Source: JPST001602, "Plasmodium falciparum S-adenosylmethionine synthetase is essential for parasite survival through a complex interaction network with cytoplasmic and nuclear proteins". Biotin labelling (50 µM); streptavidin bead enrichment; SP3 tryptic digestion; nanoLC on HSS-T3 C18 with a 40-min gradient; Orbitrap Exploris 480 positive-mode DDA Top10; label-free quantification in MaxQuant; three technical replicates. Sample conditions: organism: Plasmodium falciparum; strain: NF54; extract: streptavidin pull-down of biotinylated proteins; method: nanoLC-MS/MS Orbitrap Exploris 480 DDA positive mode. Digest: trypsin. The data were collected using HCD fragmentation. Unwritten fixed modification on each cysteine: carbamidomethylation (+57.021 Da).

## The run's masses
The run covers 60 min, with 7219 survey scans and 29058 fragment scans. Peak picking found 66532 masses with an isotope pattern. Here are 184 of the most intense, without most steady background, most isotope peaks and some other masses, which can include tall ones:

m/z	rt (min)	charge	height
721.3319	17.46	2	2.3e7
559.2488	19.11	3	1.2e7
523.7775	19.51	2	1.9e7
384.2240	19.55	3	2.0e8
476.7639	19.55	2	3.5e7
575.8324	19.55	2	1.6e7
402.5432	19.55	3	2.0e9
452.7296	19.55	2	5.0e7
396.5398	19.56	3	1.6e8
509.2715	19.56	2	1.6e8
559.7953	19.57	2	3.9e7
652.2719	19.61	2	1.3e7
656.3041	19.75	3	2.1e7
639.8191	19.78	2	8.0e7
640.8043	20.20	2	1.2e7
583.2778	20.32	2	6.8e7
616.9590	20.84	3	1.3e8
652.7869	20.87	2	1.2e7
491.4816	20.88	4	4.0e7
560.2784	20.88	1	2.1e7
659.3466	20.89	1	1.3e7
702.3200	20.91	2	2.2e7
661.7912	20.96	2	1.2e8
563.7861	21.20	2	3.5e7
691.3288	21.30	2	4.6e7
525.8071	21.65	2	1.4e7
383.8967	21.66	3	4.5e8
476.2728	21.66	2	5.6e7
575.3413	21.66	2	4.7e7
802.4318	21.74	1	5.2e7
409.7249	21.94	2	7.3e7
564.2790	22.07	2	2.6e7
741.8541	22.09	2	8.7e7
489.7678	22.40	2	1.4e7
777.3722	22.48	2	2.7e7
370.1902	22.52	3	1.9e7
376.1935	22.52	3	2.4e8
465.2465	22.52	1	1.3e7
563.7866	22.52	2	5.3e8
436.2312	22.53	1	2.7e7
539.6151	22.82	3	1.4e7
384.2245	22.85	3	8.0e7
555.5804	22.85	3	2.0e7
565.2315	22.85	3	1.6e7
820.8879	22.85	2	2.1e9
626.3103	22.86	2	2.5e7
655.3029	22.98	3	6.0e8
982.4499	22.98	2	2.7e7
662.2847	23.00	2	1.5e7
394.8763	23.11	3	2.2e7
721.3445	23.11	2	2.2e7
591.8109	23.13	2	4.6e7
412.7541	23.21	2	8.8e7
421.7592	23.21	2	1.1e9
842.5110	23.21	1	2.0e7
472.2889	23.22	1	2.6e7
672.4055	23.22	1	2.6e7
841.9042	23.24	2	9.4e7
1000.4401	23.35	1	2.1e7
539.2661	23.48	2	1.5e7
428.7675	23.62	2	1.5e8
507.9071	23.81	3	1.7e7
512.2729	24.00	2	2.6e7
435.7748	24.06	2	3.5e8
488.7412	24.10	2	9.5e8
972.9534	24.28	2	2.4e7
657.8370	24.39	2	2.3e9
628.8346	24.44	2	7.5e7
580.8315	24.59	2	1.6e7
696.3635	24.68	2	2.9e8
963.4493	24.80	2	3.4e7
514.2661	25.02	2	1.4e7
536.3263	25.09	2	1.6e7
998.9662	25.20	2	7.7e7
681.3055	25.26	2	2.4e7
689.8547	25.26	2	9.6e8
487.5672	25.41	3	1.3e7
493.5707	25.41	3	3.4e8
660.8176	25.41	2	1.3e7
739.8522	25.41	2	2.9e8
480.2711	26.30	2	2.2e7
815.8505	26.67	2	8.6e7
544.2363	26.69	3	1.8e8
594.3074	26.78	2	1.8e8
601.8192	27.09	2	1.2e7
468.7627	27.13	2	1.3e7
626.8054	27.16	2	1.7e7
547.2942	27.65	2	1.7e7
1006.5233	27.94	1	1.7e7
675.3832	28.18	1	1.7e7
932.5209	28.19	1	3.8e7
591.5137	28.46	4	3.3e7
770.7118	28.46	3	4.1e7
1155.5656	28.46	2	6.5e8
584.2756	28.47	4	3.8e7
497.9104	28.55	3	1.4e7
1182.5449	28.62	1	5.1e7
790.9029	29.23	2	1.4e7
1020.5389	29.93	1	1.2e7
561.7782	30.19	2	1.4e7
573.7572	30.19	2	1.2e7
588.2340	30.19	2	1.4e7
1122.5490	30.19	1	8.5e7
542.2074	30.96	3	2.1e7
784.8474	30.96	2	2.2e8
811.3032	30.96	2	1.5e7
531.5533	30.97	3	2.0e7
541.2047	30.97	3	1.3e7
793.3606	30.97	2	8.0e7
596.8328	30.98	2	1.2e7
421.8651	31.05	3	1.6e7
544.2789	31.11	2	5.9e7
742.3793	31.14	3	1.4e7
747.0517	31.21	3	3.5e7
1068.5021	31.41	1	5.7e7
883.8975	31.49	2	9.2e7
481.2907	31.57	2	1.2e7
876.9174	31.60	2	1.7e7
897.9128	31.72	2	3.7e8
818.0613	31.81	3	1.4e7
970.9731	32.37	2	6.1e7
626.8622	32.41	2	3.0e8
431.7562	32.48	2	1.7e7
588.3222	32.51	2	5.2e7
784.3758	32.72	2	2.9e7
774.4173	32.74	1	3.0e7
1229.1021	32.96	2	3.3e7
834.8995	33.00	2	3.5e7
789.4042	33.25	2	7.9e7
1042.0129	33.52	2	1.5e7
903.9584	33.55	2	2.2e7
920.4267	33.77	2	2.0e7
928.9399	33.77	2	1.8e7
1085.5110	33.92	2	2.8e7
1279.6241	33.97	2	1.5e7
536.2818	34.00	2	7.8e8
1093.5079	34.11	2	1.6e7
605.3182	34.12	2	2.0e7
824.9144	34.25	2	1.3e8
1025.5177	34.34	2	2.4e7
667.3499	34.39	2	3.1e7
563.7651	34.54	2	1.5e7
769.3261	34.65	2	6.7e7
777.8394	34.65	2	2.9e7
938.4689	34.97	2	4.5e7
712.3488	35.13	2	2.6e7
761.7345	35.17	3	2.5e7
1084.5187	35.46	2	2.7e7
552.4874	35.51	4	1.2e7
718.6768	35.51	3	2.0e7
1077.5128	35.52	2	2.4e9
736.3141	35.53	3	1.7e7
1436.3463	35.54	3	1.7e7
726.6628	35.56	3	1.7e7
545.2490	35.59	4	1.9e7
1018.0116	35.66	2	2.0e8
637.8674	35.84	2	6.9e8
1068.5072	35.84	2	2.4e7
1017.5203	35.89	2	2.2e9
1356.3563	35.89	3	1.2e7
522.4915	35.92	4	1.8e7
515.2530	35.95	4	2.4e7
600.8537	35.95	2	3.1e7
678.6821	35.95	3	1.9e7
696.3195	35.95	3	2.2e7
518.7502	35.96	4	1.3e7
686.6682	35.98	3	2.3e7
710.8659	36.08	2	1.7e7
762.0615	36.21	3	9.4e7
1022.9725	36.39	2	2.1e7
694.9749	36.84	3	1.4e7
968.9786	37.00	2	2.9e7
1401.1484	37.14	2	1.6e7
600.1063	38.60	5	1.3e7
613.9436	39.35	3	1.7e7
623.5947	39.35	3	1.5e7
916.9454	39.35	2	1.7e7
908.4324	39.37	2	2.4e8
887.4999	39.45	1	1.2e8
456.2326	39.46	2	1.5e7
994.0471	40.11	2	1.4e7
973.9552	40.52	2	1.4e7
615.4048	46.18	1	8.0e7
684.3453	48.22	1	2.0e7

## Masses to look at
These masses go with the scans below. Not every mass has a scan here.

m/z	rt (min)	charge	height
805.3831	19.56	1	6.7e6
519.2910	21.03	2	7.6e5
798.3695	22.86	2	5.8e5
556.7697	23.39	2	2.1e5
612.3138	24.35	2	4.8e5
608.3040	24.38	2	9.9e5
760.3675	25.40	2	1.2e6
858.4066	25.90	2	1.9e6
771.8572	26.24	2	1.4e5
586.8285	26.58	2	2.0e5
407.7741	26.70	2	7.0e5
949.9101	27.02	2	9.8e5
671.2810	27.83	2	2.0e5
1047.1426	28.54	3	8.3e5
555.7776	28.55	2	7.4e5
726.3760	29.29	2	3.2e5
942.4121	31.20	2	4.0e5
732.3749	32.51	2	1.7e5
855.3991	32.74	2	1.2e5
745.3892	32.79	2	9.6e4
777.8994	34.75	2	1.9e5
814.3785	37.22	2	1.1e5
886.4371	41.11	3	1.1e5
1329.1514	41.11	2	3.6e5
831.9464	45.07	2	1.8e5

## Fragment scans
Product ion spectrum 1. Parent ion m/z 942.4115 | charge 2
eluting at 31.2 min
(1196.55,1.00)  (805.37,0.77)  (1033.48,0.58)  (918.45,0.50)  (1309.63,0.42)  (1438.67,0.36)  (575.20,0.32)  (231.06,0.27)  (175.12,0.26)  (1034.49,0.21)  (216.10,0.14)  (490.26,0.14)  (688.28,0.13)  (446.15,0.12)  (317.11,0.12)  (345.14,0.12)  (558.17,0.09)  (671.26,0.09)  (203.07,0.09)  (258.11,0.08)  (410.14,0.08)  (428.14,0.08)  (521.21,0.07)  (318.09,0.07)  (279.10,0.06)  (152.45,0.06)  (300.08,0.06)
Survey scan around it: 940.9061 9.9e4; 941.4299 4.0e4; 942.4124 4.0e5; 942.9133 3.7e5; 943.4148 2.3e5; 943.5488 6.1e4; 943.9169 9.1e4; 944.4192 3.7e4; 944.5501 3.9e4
Peaks accounted for: 175.12 is y(1) +R; 490.26 is y(4) +SLD; 805.37 is y(7) +GEE; 918.45 is y(8) +I; 1033.48 is y(9) +D; 1196.55 is y(10) +Y; 1309.63 is y(11) +L; 1438.67 is y(12) +E; 231.06 is b(2) +DD; 318.09 is b(3) +S; 446.15 is b(4) +Q; 575.20 is b(5) +E; 688.28 is b(6) +L; 300.08 is b(3)-H2O; 428.14 is b(4)-H2O; 558.17 is b(5)-NH3; 671.26 is b(6)-NH3; 203.07 is a(2); 216.10 is int(SQ); 258.11 is int(QE); 279.10 is int(YD); 345.14 is int(SQE)
Ranking:
- DDSQELYDIGEESLDR (99%)

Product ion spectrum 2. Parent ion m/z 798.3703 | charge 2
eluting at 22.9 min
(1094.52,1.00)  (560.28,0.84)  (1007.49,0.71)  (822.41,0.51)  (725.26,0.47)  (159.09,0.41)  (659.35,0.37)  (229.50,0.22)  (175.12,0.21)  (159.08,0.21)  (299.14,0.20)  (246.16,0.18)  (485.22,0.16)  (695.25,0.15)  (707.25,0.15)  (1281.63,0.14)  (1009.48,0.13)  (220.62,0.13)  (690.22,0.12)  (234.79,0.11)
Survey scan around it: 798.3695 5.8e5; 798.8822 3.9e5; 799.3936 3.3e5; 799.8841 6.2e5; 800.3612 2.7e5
Peaks accounted for: none made
Ranking: no reliable match

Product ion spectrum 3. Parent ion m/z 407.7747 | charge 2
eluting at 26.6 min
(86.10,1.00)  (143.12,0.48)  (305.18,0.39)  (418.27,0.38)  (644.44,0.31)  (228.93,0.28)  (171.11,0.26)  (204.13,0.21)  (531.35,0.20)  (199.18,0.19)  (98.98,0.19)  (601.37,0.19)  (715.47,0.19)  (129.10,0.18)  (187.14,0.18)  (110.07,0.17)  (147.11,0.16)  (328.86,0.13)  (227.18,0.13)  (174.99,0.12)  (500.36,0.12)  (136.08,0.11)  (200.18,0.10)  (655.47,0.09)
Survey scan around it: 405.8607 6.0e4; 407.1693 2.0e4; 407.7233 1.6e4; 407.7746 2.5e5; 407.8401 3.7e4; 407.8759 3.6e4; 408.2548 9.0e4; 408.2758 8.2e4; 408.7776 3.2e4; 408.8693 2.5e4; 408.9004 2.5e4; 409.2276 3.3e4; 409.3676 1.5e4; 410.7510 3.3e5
Peaks accounted for: 147.11 is y(1) +K; 204.13 is y(2) +G; 305.18 is y(3) +T; 418.27 is y(4) +L; 531.35 is y(5) +I; 644.44 is y(6) +I; 715.47 is y(7) +A; 171.11 is b(2) +VA; 129.10 is y(1)-H2O; 143.12 is a(2); 199.18 is int(II-CO); 227.18 is int(II); 86.10 is immonium L/I
Ranking:
- VAIILTGK (99%)

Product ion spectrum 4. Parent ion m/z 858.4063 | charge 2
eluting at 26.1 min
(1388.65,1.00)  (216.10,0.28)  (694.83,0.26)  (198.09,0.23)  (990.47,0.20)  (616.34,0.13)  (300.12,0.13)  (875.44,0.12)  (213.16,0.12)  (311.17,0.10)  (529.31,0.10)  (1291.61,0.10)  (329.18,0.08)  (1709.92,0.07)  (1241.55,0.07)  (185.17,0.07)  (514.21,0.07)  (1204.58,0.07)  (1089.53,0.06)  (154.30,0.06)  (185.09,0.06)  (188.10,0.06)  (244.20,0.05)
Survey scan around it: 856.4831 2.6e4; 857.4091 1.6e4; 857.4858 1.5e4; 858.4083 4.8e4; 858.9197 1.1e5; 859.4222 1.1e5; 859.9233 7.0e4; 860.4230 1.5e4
Peaks accounted for: none made
Ranking: no peptide assigned

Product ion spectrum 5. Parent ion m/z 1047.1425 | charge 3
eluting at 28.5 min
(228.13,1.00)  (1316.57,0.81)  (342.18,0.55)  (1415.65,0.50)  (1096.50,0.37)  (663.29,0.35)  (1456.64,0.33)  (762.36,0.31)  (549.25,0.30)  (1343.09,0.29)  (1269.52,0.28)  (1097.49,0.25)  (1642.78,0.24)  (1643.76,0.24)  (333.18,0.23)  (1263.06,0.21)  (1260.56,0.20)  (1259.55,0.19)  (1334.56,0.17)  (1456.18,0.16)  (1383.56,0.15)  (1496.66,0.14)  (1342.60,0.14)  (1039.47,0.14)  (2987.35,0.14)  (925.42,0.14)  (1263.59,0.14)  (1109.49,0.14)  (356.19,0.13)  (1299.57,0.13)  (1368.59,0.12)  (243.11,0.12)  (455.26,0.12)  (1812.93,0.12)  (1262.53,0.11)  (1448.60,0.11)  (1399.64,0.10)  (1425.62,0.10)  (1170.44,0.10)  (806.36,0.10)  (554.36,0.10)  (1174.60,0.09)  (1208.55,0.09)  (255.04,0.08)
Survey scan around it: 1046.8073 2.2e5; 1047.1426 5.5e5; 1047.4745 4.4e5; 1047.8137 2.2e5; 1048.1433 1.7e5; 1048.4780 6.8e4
Peaks accounted for: 333.18 is y(3) +GEK; 549.25 is y(5) +SE; 663.29 is y(6) +N; 762.36 is y(7) +V; 925.42 is y(8) +Y; 1039.47 is y(9) +N; 1096.50 is y(10) +G; 1259.55 is y(11) +Y; 1316.57 is y(12) +G; 1415.65 is y(13) +V; 1643.76 is y(15) +N(deam)I; 1263.06 is y(24)++; 1343.09 is y(25)++ +C; 1399.64 is y(26)++ +L; 1456.64 is y(27)++ +N; 228.13 is b(2) +VQ; 342.18 is b(3) +N; 455.26 is b(4) +L; 1496.66 is b(14); 1299.57 is y(12)-NH3; 1334.56 is y(25)-NH3++; 243.11 is int(QN); 356.19 is int(QNL); 1260.56 is y(11) M+1
Ranking:
- VQNLCGDDTADHAVN(deam)IVGYGNYVNSEGEK (90%)

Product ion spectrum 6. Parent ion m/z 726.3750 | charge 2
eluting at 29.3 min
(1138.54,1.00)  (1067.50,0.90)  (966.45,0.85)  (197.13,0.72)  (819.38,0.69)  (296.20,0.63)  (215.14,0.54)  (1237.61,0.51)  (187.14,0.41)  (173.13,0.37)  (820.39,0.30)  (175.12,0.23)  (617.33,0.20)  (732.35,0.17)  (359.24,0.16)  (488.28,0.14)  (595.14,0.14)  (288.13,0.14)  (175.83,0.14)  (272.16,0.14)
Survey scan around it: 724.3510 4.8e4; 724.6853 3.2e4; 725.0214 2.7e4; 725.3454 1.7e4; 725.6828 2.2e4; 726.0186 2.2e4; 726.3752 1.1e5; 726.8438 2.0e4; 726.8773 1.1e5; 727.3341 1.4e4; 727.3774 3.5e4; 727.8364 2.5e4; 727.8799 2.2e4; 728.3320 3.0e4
Peaks accounted for: 175.12 is y(1) +R; 359.24 is y(3) +AI; 488.28 is y(4) +E; 617.33 is y(5) +E; 732.35 is y(6) +D; 819.38 is y(7) +S; 966.45 is y(8) +F; 1067.50 is y(9) +T; 1138.54 is y(10) +A; 1237.61 is y(11) +V; 215.14 is b(2) +IT; 197.13 is b(2)-H2O; 296.20 is b(3)-H2O; 187.14 is a(2); 272.16 is int(TVA)
Ranking:
- ITVATFSDEEAIR (99%)

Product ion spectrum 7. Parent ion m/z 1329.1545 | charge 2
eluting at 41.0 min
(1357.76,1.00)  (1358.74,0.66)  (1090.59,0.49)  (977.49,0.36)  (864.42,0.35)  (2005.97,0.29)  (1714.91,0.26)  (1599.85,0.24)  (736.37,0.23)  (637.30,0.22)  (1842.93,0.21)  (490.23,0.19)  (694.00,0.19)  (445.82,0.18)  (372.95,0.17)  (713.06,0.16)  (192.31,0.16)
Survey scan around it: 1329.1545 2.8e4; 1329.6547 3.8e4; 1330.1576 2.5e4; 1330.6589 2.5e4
Peaks accounted for: 490.23 is y(4); 637.30 is y(5) +F; 736.37 is y(6) +V; 864.42 is y(7) +Q; 977.49 is y(8) +I; 1090.59 is y(9) +L; 1357.76 is y(12) +PAV; 1599.85 is y(14) +NQ; 1714.91 is y(15) +D; 1842.93 is y(16) +Q; 2005.97 is y(17) +Y
Ranking:
- SQTFSTYQDNQPAVLIQVFEGER (99%)

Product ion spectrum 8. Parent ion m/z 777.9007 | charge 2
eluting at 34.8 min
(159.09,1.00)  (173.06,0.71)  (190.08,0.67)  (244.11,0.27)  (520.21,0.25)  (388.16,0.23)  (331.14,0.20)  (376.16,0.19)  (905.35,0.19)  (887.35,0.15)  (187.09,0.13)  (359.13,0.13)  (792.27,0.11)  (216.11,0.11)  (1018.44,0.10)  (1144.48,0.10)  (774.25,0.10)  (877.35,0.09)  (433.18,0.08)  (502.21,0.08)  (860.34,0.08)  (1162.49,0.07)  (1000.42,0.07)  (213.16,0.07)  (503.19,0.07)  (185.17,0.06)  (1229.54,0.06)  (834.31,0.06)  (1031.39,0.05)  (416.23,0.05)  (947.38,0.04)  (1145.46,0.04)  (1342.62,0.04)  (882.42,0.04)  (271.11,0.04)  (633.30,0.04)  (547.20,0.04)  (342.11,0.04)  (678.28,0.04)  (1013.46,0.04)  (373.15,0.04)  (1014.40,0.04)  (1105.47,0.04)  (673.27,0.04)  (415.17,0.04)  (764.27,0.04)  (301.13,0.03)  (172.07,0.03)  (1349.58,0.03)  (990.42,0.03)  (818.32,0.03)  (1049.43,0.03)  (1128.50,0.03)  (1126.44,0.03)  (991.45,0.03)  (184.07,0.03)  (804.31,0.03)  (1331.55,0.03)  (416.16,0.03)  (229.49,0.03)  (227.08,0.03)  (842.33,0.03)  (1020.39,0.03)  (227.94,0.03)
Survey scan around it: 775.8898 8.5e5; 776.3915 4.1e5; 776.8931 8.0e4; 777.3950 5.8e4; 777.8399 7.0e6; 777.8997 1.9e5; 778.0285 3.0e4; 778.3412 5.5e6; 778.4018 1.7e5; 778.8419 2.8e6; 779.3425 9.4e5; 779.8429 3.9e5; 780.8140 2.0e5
Peaks accounted for: 882.42 is y(8); 1013.46 is y(9) +M; 1128.50 is y(10) +D; 1229.54 is y(11) +T; 1342.62 is y(12) +L; 213.16 is b(2) +VI; 185.17 is a(2)
Ranking:
- VILTDMSSYADALR (55%)
- anything else (45%)

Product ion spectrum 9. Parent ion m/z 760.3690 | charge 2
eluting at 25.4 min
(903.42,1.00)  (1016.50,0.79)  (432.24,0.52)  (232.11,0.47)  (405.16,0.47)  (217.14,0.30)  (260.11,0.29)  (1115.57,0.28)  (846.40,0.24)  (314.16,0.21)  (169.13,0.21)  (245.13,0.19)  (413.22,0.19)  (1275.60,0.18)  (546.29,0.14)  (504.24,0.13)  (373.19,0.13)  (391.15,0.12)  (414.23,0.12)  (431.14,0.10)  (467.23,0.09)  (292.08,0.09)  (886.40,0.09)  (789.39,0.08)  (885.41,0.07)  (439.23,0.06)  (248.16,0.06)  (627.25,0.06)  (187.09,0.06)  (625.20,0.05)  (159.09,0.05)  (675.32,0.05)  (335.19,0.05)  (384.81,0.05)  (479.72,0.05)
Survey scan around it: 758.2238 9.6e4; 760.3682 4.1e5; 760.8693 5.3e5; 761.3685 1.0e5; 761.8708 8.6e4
Peaks accounted for: 248.16 is y(2) +TK; 335.19 is y(3) +S; 432.24 is y(4) +P; 546.29 is y(5) +N; 675.32 is y(6) +E; 846.40 is y(8) +GN; 903.42 is y(9) +G; 1016.50 is y(10) +L; 1115.57 is y(11) +V; 1275.60 is y(12) +C; 245.13 is b(2) +LM; 405.16 is b(3) +C; 504.24 is b(4) +V; 414.23 is y(4)-H2O; 885.41 is y(9)-H2O; 886.40 is y(9)-NH3; 217.14 is a(2); 232.11 is int(CV-CO); 260.11 is int(CV); 292.08 is int(MC); 373.19 is int(CVL); 391.15 is int(MCV)
Ranking:
- LMCVLGGNENPSTK (99%)

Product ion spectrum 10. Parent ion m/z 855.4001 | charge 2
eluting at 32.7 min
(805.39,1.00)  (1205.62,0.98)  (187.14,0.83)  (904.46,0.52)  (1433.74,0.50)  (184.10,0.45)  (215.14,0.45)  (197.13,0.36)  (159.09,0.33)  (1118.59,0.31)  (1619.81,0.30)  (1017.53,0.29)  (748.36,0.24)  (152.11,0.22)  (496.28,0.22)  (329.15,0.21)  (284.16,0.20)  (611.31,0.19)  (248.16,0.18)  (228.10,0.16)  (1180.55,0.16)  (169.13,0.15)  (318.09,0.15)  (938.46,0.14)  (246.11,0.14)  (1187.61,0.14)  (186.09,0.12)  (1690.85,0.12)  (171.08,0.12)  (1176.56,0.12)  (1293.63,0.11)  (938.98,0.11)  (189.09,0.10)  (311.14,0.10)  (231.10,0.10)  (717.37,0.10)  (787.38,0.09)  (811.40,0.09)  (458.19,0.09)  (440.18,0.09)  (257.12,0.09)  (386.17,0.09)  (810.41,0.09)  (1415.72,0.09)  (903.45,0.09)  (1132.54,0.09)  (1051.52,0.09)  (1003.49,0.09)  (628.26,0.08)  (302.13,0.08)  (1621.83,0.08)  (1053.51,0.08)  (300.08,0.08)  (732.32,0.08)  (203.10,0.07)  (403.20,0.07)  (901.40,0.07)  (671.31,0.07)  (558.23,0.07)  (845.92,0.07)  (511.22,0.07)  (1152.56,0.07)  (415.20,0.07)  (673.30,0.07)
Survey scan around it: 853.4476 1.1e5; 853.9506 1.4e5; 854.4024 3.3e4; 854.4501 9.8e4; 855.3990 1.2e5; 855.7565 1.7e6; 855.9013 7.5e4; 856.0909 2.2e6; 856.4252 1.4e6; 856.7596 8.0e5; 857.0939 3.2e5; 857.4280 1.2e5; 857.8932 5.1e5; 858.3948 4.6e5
Peaks accounted for: 1051.52 is y(9); 1180.55 is y(10) +E; 1293.63 is y(11) +I; 318.09 is b(3) +DSD; 300.08 is b(3)-H2O
Ranking:
- DSDVIETADFEEAIR (90%)

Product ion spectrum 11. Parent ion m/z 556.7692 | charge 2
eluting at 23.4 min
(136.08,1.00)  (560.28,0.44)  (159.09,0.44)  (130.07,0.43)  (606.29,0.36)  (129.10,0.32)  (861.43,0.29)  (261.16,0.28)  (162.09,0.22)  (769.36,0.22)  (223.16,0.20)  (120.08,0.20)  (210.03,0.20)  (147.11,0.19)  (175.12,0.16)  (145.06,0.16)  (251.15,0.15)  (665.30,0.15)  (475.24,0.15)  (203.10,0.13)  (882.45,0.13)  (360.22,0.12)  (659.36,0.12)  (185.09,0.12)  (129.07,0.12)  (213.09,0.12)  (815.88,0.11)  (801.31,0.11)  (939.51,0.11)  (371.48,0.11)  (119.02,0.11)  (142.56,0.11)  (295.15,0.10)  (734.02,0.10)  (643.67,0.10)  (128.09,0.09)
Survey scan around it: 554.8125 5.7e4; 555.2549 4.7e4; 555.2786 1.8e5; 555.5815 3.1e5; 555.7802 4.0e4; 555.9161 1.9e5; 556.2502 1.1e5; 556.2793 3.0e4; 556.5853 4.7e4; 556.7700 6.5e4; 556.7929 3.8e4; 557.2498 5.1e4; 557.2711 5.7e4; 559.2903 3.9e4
Peaks accounted for: 147.11 is y(1) +K; 261.16 is y(2) +N; 360.22 is y(3) +V; 475.24 is y(4) +D; 606.29 is y(5) +M; 769.36 is y(6) +Y; 882.45 is y(7) +L; 129.10 is y(1)-H2O; 213.09 is b(2)-H2O; 203.10 is a(2); 136.08 is immonium Y
Ranking:
- ETLYMDVNK (99%)

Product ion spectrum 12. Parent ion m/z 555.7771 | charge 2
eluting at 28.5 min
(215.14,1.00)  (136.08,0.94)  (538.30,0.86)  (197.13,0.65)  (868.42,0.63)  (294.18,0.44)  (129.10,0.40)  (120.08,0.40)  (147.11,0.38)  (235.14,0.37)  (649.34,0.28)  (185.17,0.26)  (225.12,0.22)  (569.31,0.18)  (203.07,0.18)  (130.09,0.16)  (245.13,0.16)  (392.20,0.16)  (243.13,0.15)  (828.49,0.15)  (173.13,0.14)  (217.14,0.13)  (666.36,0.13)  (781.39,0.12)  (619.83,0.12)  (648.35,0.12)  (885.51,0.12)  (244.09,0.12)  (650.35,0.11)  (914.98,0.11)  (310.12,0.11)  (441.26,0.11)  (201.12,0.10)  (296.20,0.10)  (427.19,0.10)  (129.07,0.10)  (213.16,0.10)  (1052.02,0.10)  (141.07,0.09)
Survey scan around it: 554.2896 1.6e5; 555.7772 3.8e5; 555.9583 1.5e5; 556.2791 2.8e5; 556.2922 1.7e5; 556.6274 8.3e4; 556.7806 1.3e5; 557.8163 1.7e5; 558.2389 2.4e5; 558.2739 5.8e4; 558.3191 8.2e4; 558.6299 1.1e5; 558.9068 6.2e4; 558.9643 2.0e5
Peaks accounted for: 147.11 is y(1) +K; 294.18 is y(2) +F; 441.26 is y(3) +F; 538.30 is y(4) +P; 666.36 is y(5) +Q; 781.39 is y(6) +D; 868.42 is y(7) +S; 243.13 is b(2) +EL; 129.10 is y(1)-H2O; 130.09 is y(1)-NH3; 649.34 is y(5)-NH3; 225.12 is b(2)-H2O; 427.19 is b(4)-H2O; 215.14 is a(2); 173.13 is int(LS-CO); 201.12 is int(LS); 203.07 is int(SD); 217.14 is int(PF-CO); 244.09 is int(DQ); 245.13 is int(PF); 392.20 is int(PFF); 120.08 is immonium F
Ranking:
- ELSDQPFFK (99%)

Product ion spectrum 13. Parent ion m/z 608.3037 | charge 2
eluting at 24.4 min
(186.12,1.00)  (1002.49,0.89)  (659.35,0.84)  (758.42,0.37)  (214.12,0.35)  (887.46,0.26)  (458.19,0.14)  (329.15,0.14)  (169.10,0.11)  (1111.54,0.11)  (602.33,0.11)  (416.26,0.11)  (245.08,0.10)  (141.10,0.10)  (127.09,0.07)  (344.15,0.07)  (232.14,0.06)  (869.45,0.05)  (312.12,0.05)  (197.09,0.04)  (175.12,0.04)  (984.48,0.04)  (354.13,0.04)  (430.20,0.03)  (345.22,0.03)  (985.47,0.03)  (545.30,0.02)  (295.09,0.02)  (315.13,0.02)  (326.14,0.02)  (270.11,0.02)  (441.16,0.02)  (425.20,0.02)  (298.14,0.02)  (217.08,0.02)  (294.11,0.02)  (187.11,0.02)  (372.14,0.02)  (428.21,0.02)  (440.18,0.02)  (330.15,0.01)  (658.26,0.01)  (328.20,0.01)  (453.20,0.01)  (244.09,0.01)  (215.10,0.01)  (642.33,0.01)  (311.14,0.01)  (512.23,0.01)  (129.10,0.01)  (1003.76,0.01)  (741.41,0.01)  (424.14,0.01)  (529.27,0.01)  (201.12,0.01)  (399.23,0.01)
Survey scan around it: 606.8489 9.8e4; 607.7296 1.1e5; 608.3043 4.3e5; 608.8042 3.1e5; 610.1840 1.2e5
Peaks accounted for: 175.12 is y(1) +R; 659.35 is y(5); 758.42 is y(6) +V; 244.09 is b(2) +NE; 458.19 is b(4) +DV; 440.18 is b(4)-H2O; 441.16 is b(4)-NH3; 430.20 is a(4); 326.14 is int(EDV-H2O); 344.15 is int(EDV)
Ranking:
- NEDVVEINQR (85%)
- anything else (15%)

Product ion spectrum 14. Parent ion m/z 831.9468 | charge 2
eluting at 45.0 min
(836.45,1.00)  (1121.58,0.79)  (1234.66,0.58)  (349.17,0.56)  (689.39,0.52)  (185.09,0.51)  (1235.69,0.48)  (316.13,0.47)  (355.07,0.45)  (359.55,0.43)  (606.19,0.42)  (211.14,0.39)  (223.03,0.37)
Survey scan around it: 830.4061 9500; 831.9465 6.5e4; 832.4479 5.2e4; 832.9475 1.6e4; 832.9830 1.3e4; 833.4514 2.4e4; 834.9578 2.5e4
Peaks accounted for: 349.17 is y(3) +SDK; 689.39 is y(7); 836.45 is y(8) +F; 1121.58 is y(11) +DGI; 1234.66 is y(12) +L; 211.14 is b(2) +IP; 185.09 is int(PS)
Ranking:
- IPSMLDGIFAGVISDK (90%)

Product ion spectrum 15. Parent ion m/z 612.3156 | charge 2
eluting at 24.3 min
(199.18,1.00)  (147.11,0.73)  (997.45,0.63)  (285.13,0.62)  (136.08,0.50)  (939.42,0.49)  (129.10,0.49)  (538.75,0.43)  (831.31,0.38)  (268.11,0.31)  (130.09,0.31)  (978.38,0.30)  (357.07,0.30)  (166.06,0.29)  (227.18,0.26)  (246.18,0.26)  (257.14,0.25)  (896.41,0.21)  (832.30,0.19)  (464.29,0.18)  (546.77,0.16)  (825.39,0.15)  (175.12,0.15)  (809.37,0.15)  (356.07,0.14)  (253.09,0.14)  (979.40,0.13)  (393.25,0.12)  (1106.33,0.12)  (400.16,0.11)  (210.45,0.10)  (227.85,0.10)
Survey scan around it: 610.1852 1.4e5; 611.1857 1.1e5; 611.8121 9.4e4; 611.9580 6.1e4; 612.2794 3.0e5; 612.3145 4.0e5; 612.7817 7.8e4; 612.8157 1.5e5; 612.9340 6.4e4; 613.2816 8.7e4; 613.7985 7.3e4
Peaks accounted for: none made
Ranking: no reliable match
A peptide near this m/z would explain some peaks: FHDNMDAFVK, 2+, precursor 612.28. Ions: 147.11 is y(1); 246.18 is y(2); 285.13 is b(2); 393.25 is y(3); 464.29 is y(4); 831.31 is b(7); 939.42 is y(8); 978.38 is b(8)

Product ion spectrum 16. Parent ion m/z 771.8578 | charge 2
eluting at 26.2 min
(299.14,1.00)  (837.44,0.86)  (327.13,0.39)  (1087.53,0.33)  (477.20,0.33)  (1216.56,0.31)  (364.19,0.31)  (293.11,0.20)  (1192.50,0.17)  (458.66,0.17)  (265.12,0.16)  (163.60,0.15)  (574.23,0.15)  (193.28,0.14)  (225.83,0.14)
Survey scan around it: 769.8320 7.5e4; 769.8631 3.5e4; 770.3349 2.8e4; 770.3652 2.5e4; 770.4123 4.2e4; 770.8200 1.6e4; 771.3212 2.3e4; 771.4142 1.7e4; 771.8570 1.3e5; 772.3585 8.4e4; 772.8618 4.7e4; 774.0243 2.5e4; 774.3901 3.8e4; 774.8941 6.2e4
Peaks accounted for: 837.44 is y(7); 1087.53 is y(9) +SY; 1216.56 is y(10) +E; 327.13 is b(2) +YY; 299.14 is a(2); 265.12 is int(YT); 293.11 is int(YE); 477.20 is int(ESYP)
Ranking:
- YYESYPYTDITK (90%)

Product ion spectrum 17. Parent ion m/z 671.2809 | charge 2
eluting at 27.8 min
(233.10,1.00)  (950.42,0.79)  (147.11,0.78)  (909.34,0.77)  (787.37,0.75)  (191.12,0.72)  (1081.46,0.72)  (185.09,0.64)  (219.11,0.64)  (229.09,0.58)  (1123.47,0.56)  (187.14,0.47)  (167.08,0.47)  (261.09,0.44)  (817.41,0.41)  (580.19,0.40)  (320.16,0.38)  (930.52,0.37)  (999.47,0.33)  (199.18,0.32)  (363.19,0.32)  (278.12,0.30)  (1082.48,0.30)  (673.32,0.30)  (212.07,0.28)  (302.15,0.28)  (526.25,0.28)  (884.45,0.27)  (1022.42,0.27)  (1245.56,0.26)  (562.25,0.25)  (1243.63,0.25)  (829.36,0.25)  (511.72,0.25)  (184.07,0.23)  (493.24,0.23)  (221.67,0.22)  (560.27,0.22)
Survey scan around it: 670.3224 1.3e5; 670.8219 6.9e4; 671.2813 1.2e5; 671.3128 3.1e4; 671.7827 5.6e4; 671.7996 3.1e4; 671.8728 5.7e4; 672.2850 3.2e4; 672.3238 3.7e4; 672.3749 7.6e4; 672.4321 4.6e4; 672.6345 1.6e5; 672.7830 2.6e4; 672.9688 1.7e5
Peaks accounted for: 147.11 is y(1) +K; 363.19 is y(3) +SE; 526.25 is y(4) +Y; 673.32 is y(5) +F; 787.37 is y(6) +N; 950.42 is y(7) +Y; 1081.46 is y(8) +M; 261.09 is b(2) +EM; 233.10 is a(2)
Ranking:
- EMMYNFYSEK (99%)

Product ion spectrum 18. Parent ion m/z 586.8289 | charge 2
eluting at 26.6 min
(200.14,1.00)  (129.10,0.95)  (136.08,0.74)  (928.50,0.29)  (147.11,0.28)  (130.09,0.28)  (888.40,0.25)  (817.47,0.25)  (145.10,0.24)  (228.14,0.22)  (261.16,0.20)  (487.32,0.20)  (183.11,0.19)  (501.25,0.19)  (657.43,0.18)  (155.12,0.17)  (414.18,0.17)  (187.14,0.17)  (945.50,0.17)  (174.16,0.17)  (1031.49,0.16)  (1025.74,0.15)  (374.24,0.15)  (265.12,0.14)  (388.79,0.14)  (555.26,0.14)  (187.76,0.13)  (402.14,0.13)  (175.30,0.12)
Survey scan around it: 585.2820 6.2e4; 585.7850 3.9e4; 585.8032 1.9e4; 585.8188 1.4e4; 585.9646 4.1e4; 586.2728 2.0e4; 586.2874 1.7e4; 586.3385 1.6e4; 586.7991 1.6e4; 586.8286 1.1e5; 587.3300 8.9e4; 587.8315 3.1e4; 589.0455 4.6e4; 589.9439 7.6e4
Peaks accounted for: 147.11 is y(1) +K; 261.16 is y(2) +N; 374.24 is y(3) +L; 487.32 is y(4) +L; 657.43 is y(6) +GI; 817.47 is y(7) +C; 228.14 is b(2) +NI; 129.10 is y(1)-H2O; 130.09 is y(1)-NH3; 928.50 is y(8)-NH3; 200.14 is a(2)
Ranking:
- NIQCGILLNK (99%)

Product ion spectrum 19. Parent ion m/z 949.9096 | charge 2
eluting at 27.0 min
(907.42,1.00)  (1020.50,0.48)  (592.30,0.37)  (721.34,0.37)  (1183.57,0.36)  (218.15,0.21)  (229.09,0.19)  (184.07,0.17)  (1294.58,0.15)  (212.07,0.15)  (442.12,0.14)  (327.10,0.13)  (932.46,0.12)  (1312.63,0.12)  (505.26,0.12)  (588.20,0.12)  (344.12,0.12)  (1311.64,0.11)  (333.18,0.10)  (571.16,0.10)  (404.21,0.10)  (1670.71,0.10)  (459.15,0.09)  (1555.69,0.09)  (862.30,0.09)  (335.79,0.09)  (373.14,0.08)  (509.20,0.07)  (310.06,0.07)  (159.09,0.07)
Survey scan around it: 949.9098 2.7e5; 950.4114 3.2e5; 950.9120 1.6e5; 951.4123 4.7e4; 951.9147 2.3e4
Peaks accounted for: 218.15 is y(2) +AK; 333.18 is y(3) +D; 404.21 is y(4) +A; 505.26 is y(5) +T; 592.30 is y(6) +S; 721.34 is y(7) +E; 907.42 is y(8) +W; 1020.50 is y(9) +I; 1183.57 is y(10) +Y; 1311.64 is y(11) +Q; 1555.69 is y(13) +DE; 1670.71 is y(14) +D; 229.09 is b(2) +NN; 344.12 is b(3) +D; 459.15 is b(4) +D; 588.20 is b(5) +E; 1294.58 is y(11)-NH3; 212.07 is b(2)-NH3; 327.10 is b(3)-NH3; 442.12 is b(4)-NH3; 571.16 is b(5)-NH3; 862.30 is b(7)-NH3; 373.14 is int(DEQ); 159.09 is immonium W; 1312.63 is y(11) M+1
Ranking:
- NNDDEQYIWESTADAK (99%)

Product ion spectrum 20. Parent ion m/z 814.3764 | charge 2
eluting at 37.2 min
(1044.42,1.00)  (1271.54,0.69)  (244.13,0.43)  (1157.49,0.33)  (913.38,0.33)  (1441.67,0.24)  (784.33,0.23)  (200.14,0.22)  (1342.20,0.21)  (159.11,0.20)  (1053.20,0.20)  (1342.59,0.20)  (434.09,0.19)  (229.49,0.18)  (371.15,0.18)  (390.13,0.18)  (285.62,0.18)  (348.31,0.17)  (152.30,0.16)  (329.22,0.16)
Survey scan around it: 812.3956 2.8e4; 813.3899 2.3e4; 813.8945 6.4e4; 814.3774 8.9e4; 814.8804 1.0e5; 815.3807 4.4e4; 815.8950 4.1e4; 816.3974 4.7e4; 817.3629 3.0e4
Peaks accounted for: 784.33 is y(6); 913.38 is y(7) +E; 1044.42 is y(8) +M; 1157.49 is y(9) +I; 1271.54 is y(10) +N; 244.13 is b(3) +SVG; 159.11 is a(2)
Ranking:
- SVGINIMEFDEMSR (99%)

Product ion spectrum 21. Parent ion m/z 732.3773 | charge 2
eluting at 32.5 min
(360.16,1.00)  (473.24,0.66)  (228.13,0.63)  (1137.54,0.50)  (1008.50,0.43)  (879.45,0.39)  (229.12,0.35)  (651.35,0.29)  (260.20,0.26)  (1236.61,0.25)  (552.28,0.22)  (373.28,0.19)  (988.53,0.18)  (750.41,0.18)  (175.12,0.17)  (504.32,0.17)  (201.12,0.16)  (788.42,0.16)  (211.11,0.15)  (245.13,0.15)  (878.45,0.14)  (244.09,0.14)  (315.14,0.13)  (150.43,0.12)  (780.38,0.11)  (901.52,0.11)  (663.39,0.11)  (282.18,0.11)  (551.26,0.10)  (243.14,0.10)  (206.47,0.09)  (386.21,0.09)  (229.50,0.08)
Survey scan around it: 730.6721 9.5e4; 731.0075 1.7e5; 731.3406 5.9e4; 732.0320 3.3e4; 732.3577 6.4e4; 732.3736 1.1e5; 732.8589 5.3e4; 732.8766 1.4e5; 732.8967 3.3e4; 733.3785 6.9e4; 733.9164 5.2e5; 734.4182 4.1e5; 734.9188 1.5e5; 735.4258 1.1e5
Peaks accounted for: 175.12 is y(1) +R; 552.28 is y(4) +TFE; 651.35 is y(5) +V; 750.41 is y(6) +V; 879.45 is y(7) +E; 1008.50 is y(8) +E; 1137.54 is y(9) +E; 1236.61 is y(10) +V; 228.13 is b(2) +LN; 211.11 is b(2)-NH3; 201.12 is int(VT); 229.12 is int(VE)
Ranking:
- LNVEEEVVTFER (99%)

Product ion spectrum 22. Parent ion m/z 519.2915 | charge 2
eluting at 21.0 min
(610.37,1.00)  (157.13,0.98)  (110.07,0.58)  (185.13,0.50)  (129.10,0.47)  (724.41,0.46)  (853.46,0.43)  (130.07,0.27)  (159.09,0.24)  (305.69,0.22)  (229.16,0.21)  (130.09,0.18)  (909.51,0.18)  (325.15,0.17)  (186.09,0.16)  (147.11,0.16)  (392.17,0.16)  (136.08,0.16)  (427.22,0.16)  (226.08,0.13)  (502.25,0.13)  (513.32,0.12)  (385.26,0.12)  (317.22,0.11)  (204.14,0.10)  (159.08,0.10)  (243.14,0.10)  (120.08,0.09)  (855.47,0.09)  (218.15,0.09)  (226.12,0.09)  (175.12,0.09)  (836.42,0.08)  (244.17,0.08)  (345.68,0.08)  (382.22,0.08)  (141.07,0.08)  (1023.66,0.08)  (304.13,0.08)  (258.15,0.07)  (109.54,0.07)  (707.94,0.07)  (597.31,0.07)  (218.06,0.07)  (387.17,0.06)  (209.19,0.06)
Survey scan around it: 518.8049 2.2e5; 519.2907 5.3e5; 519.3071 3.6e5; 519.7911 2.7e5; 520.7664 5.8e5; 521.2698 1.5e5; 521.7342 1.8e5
Peaks accounted for: 229.16 is y(2) +PL; 385.26 is y(3) +R; 513.32 is y(4) +Q; 610.37 is y(5) +P; 305.69 is y(5)++; 724.41 is y(6) +N; 853.46 is y(7) +E; 185.13 is b(2) +AL; 836.42 is y(7)-NH3; 157.13 is a(2); 226.12 is int(PQ); 243.14 is int(LE); 382.22 is int(PQR)
Ranking:
- ALENPQRPL (99%)

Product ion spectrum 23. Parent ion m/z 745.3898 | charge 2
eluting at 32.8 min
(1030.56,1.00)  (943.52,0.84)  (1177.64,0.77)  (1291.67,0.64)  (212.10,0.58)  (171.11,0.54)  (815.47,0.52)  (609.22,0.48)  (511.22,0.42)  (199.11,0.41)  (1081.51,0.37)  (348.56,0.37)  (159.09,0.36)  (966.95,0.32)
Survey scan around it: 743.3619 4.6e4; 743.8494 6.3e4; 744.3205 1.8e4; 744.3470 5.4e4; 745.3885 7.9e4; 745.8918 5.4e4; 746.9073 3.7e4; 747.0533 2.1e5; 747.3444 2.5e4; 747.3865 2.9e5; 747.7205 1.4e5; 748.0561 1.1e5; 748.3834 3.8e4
Peaks accounted for: 815.47 is y(7); 943.52 is y(9) +GA; 1030.56 is y(10) +S; 1177.64 is y(11) +F; 1291.67 is y(12) +N; 199.11 is b(2) +TP; 171.11 is a(2); 212.10 is int(PN)
Ranking:
- TPNFSGAEIEGLVR (90%)

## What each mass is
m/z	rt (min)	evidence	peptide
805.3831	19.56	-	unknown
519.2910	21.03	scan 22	ALENPQRPL
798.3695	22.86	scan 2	unknown
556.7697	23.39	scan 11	ETLYMDVNK
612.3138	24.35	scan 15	unknown
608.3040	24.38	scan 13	NEDVVEINQR
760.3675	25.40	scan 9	LMCVLGGNENPSTK
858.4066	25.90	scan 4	unknown
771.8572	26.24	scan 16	YYESYPYTDITK
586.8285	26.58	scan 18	NIQCGILLNK
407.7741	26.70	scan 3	VAIILTGK
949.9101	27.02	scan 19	NNDDEQYIWESTADAK
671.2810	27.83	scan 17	EMMYNFYSEK
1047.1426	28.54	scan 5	VQNLCGDDTADHAVN(deam)IVGYGNYVNSEGEK
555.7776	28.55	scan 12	ELSDQPFFK
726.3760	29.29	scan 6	ITVATFSDEEAIR
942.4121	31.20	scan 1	DDSQELYDIGEESLDR
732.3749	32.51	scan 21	LNVEEEVVTFER
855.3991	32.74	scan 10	DSDVIETADFEEAIR
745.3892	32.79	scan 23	TPNFSGAEIEGLVR
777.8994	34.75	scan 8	VILTDMSSYADALR (uncertain)
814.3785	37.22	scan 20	SVGINIMEFDEMSR
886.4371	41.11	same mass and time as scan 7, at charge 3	SQTFSTYQDNQPAVLIQVFEGER
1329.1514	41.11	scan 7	SQTFSTYQDNQPAVLIQVFEGER
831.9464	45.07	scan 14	IPSMLDGIFAGVISDK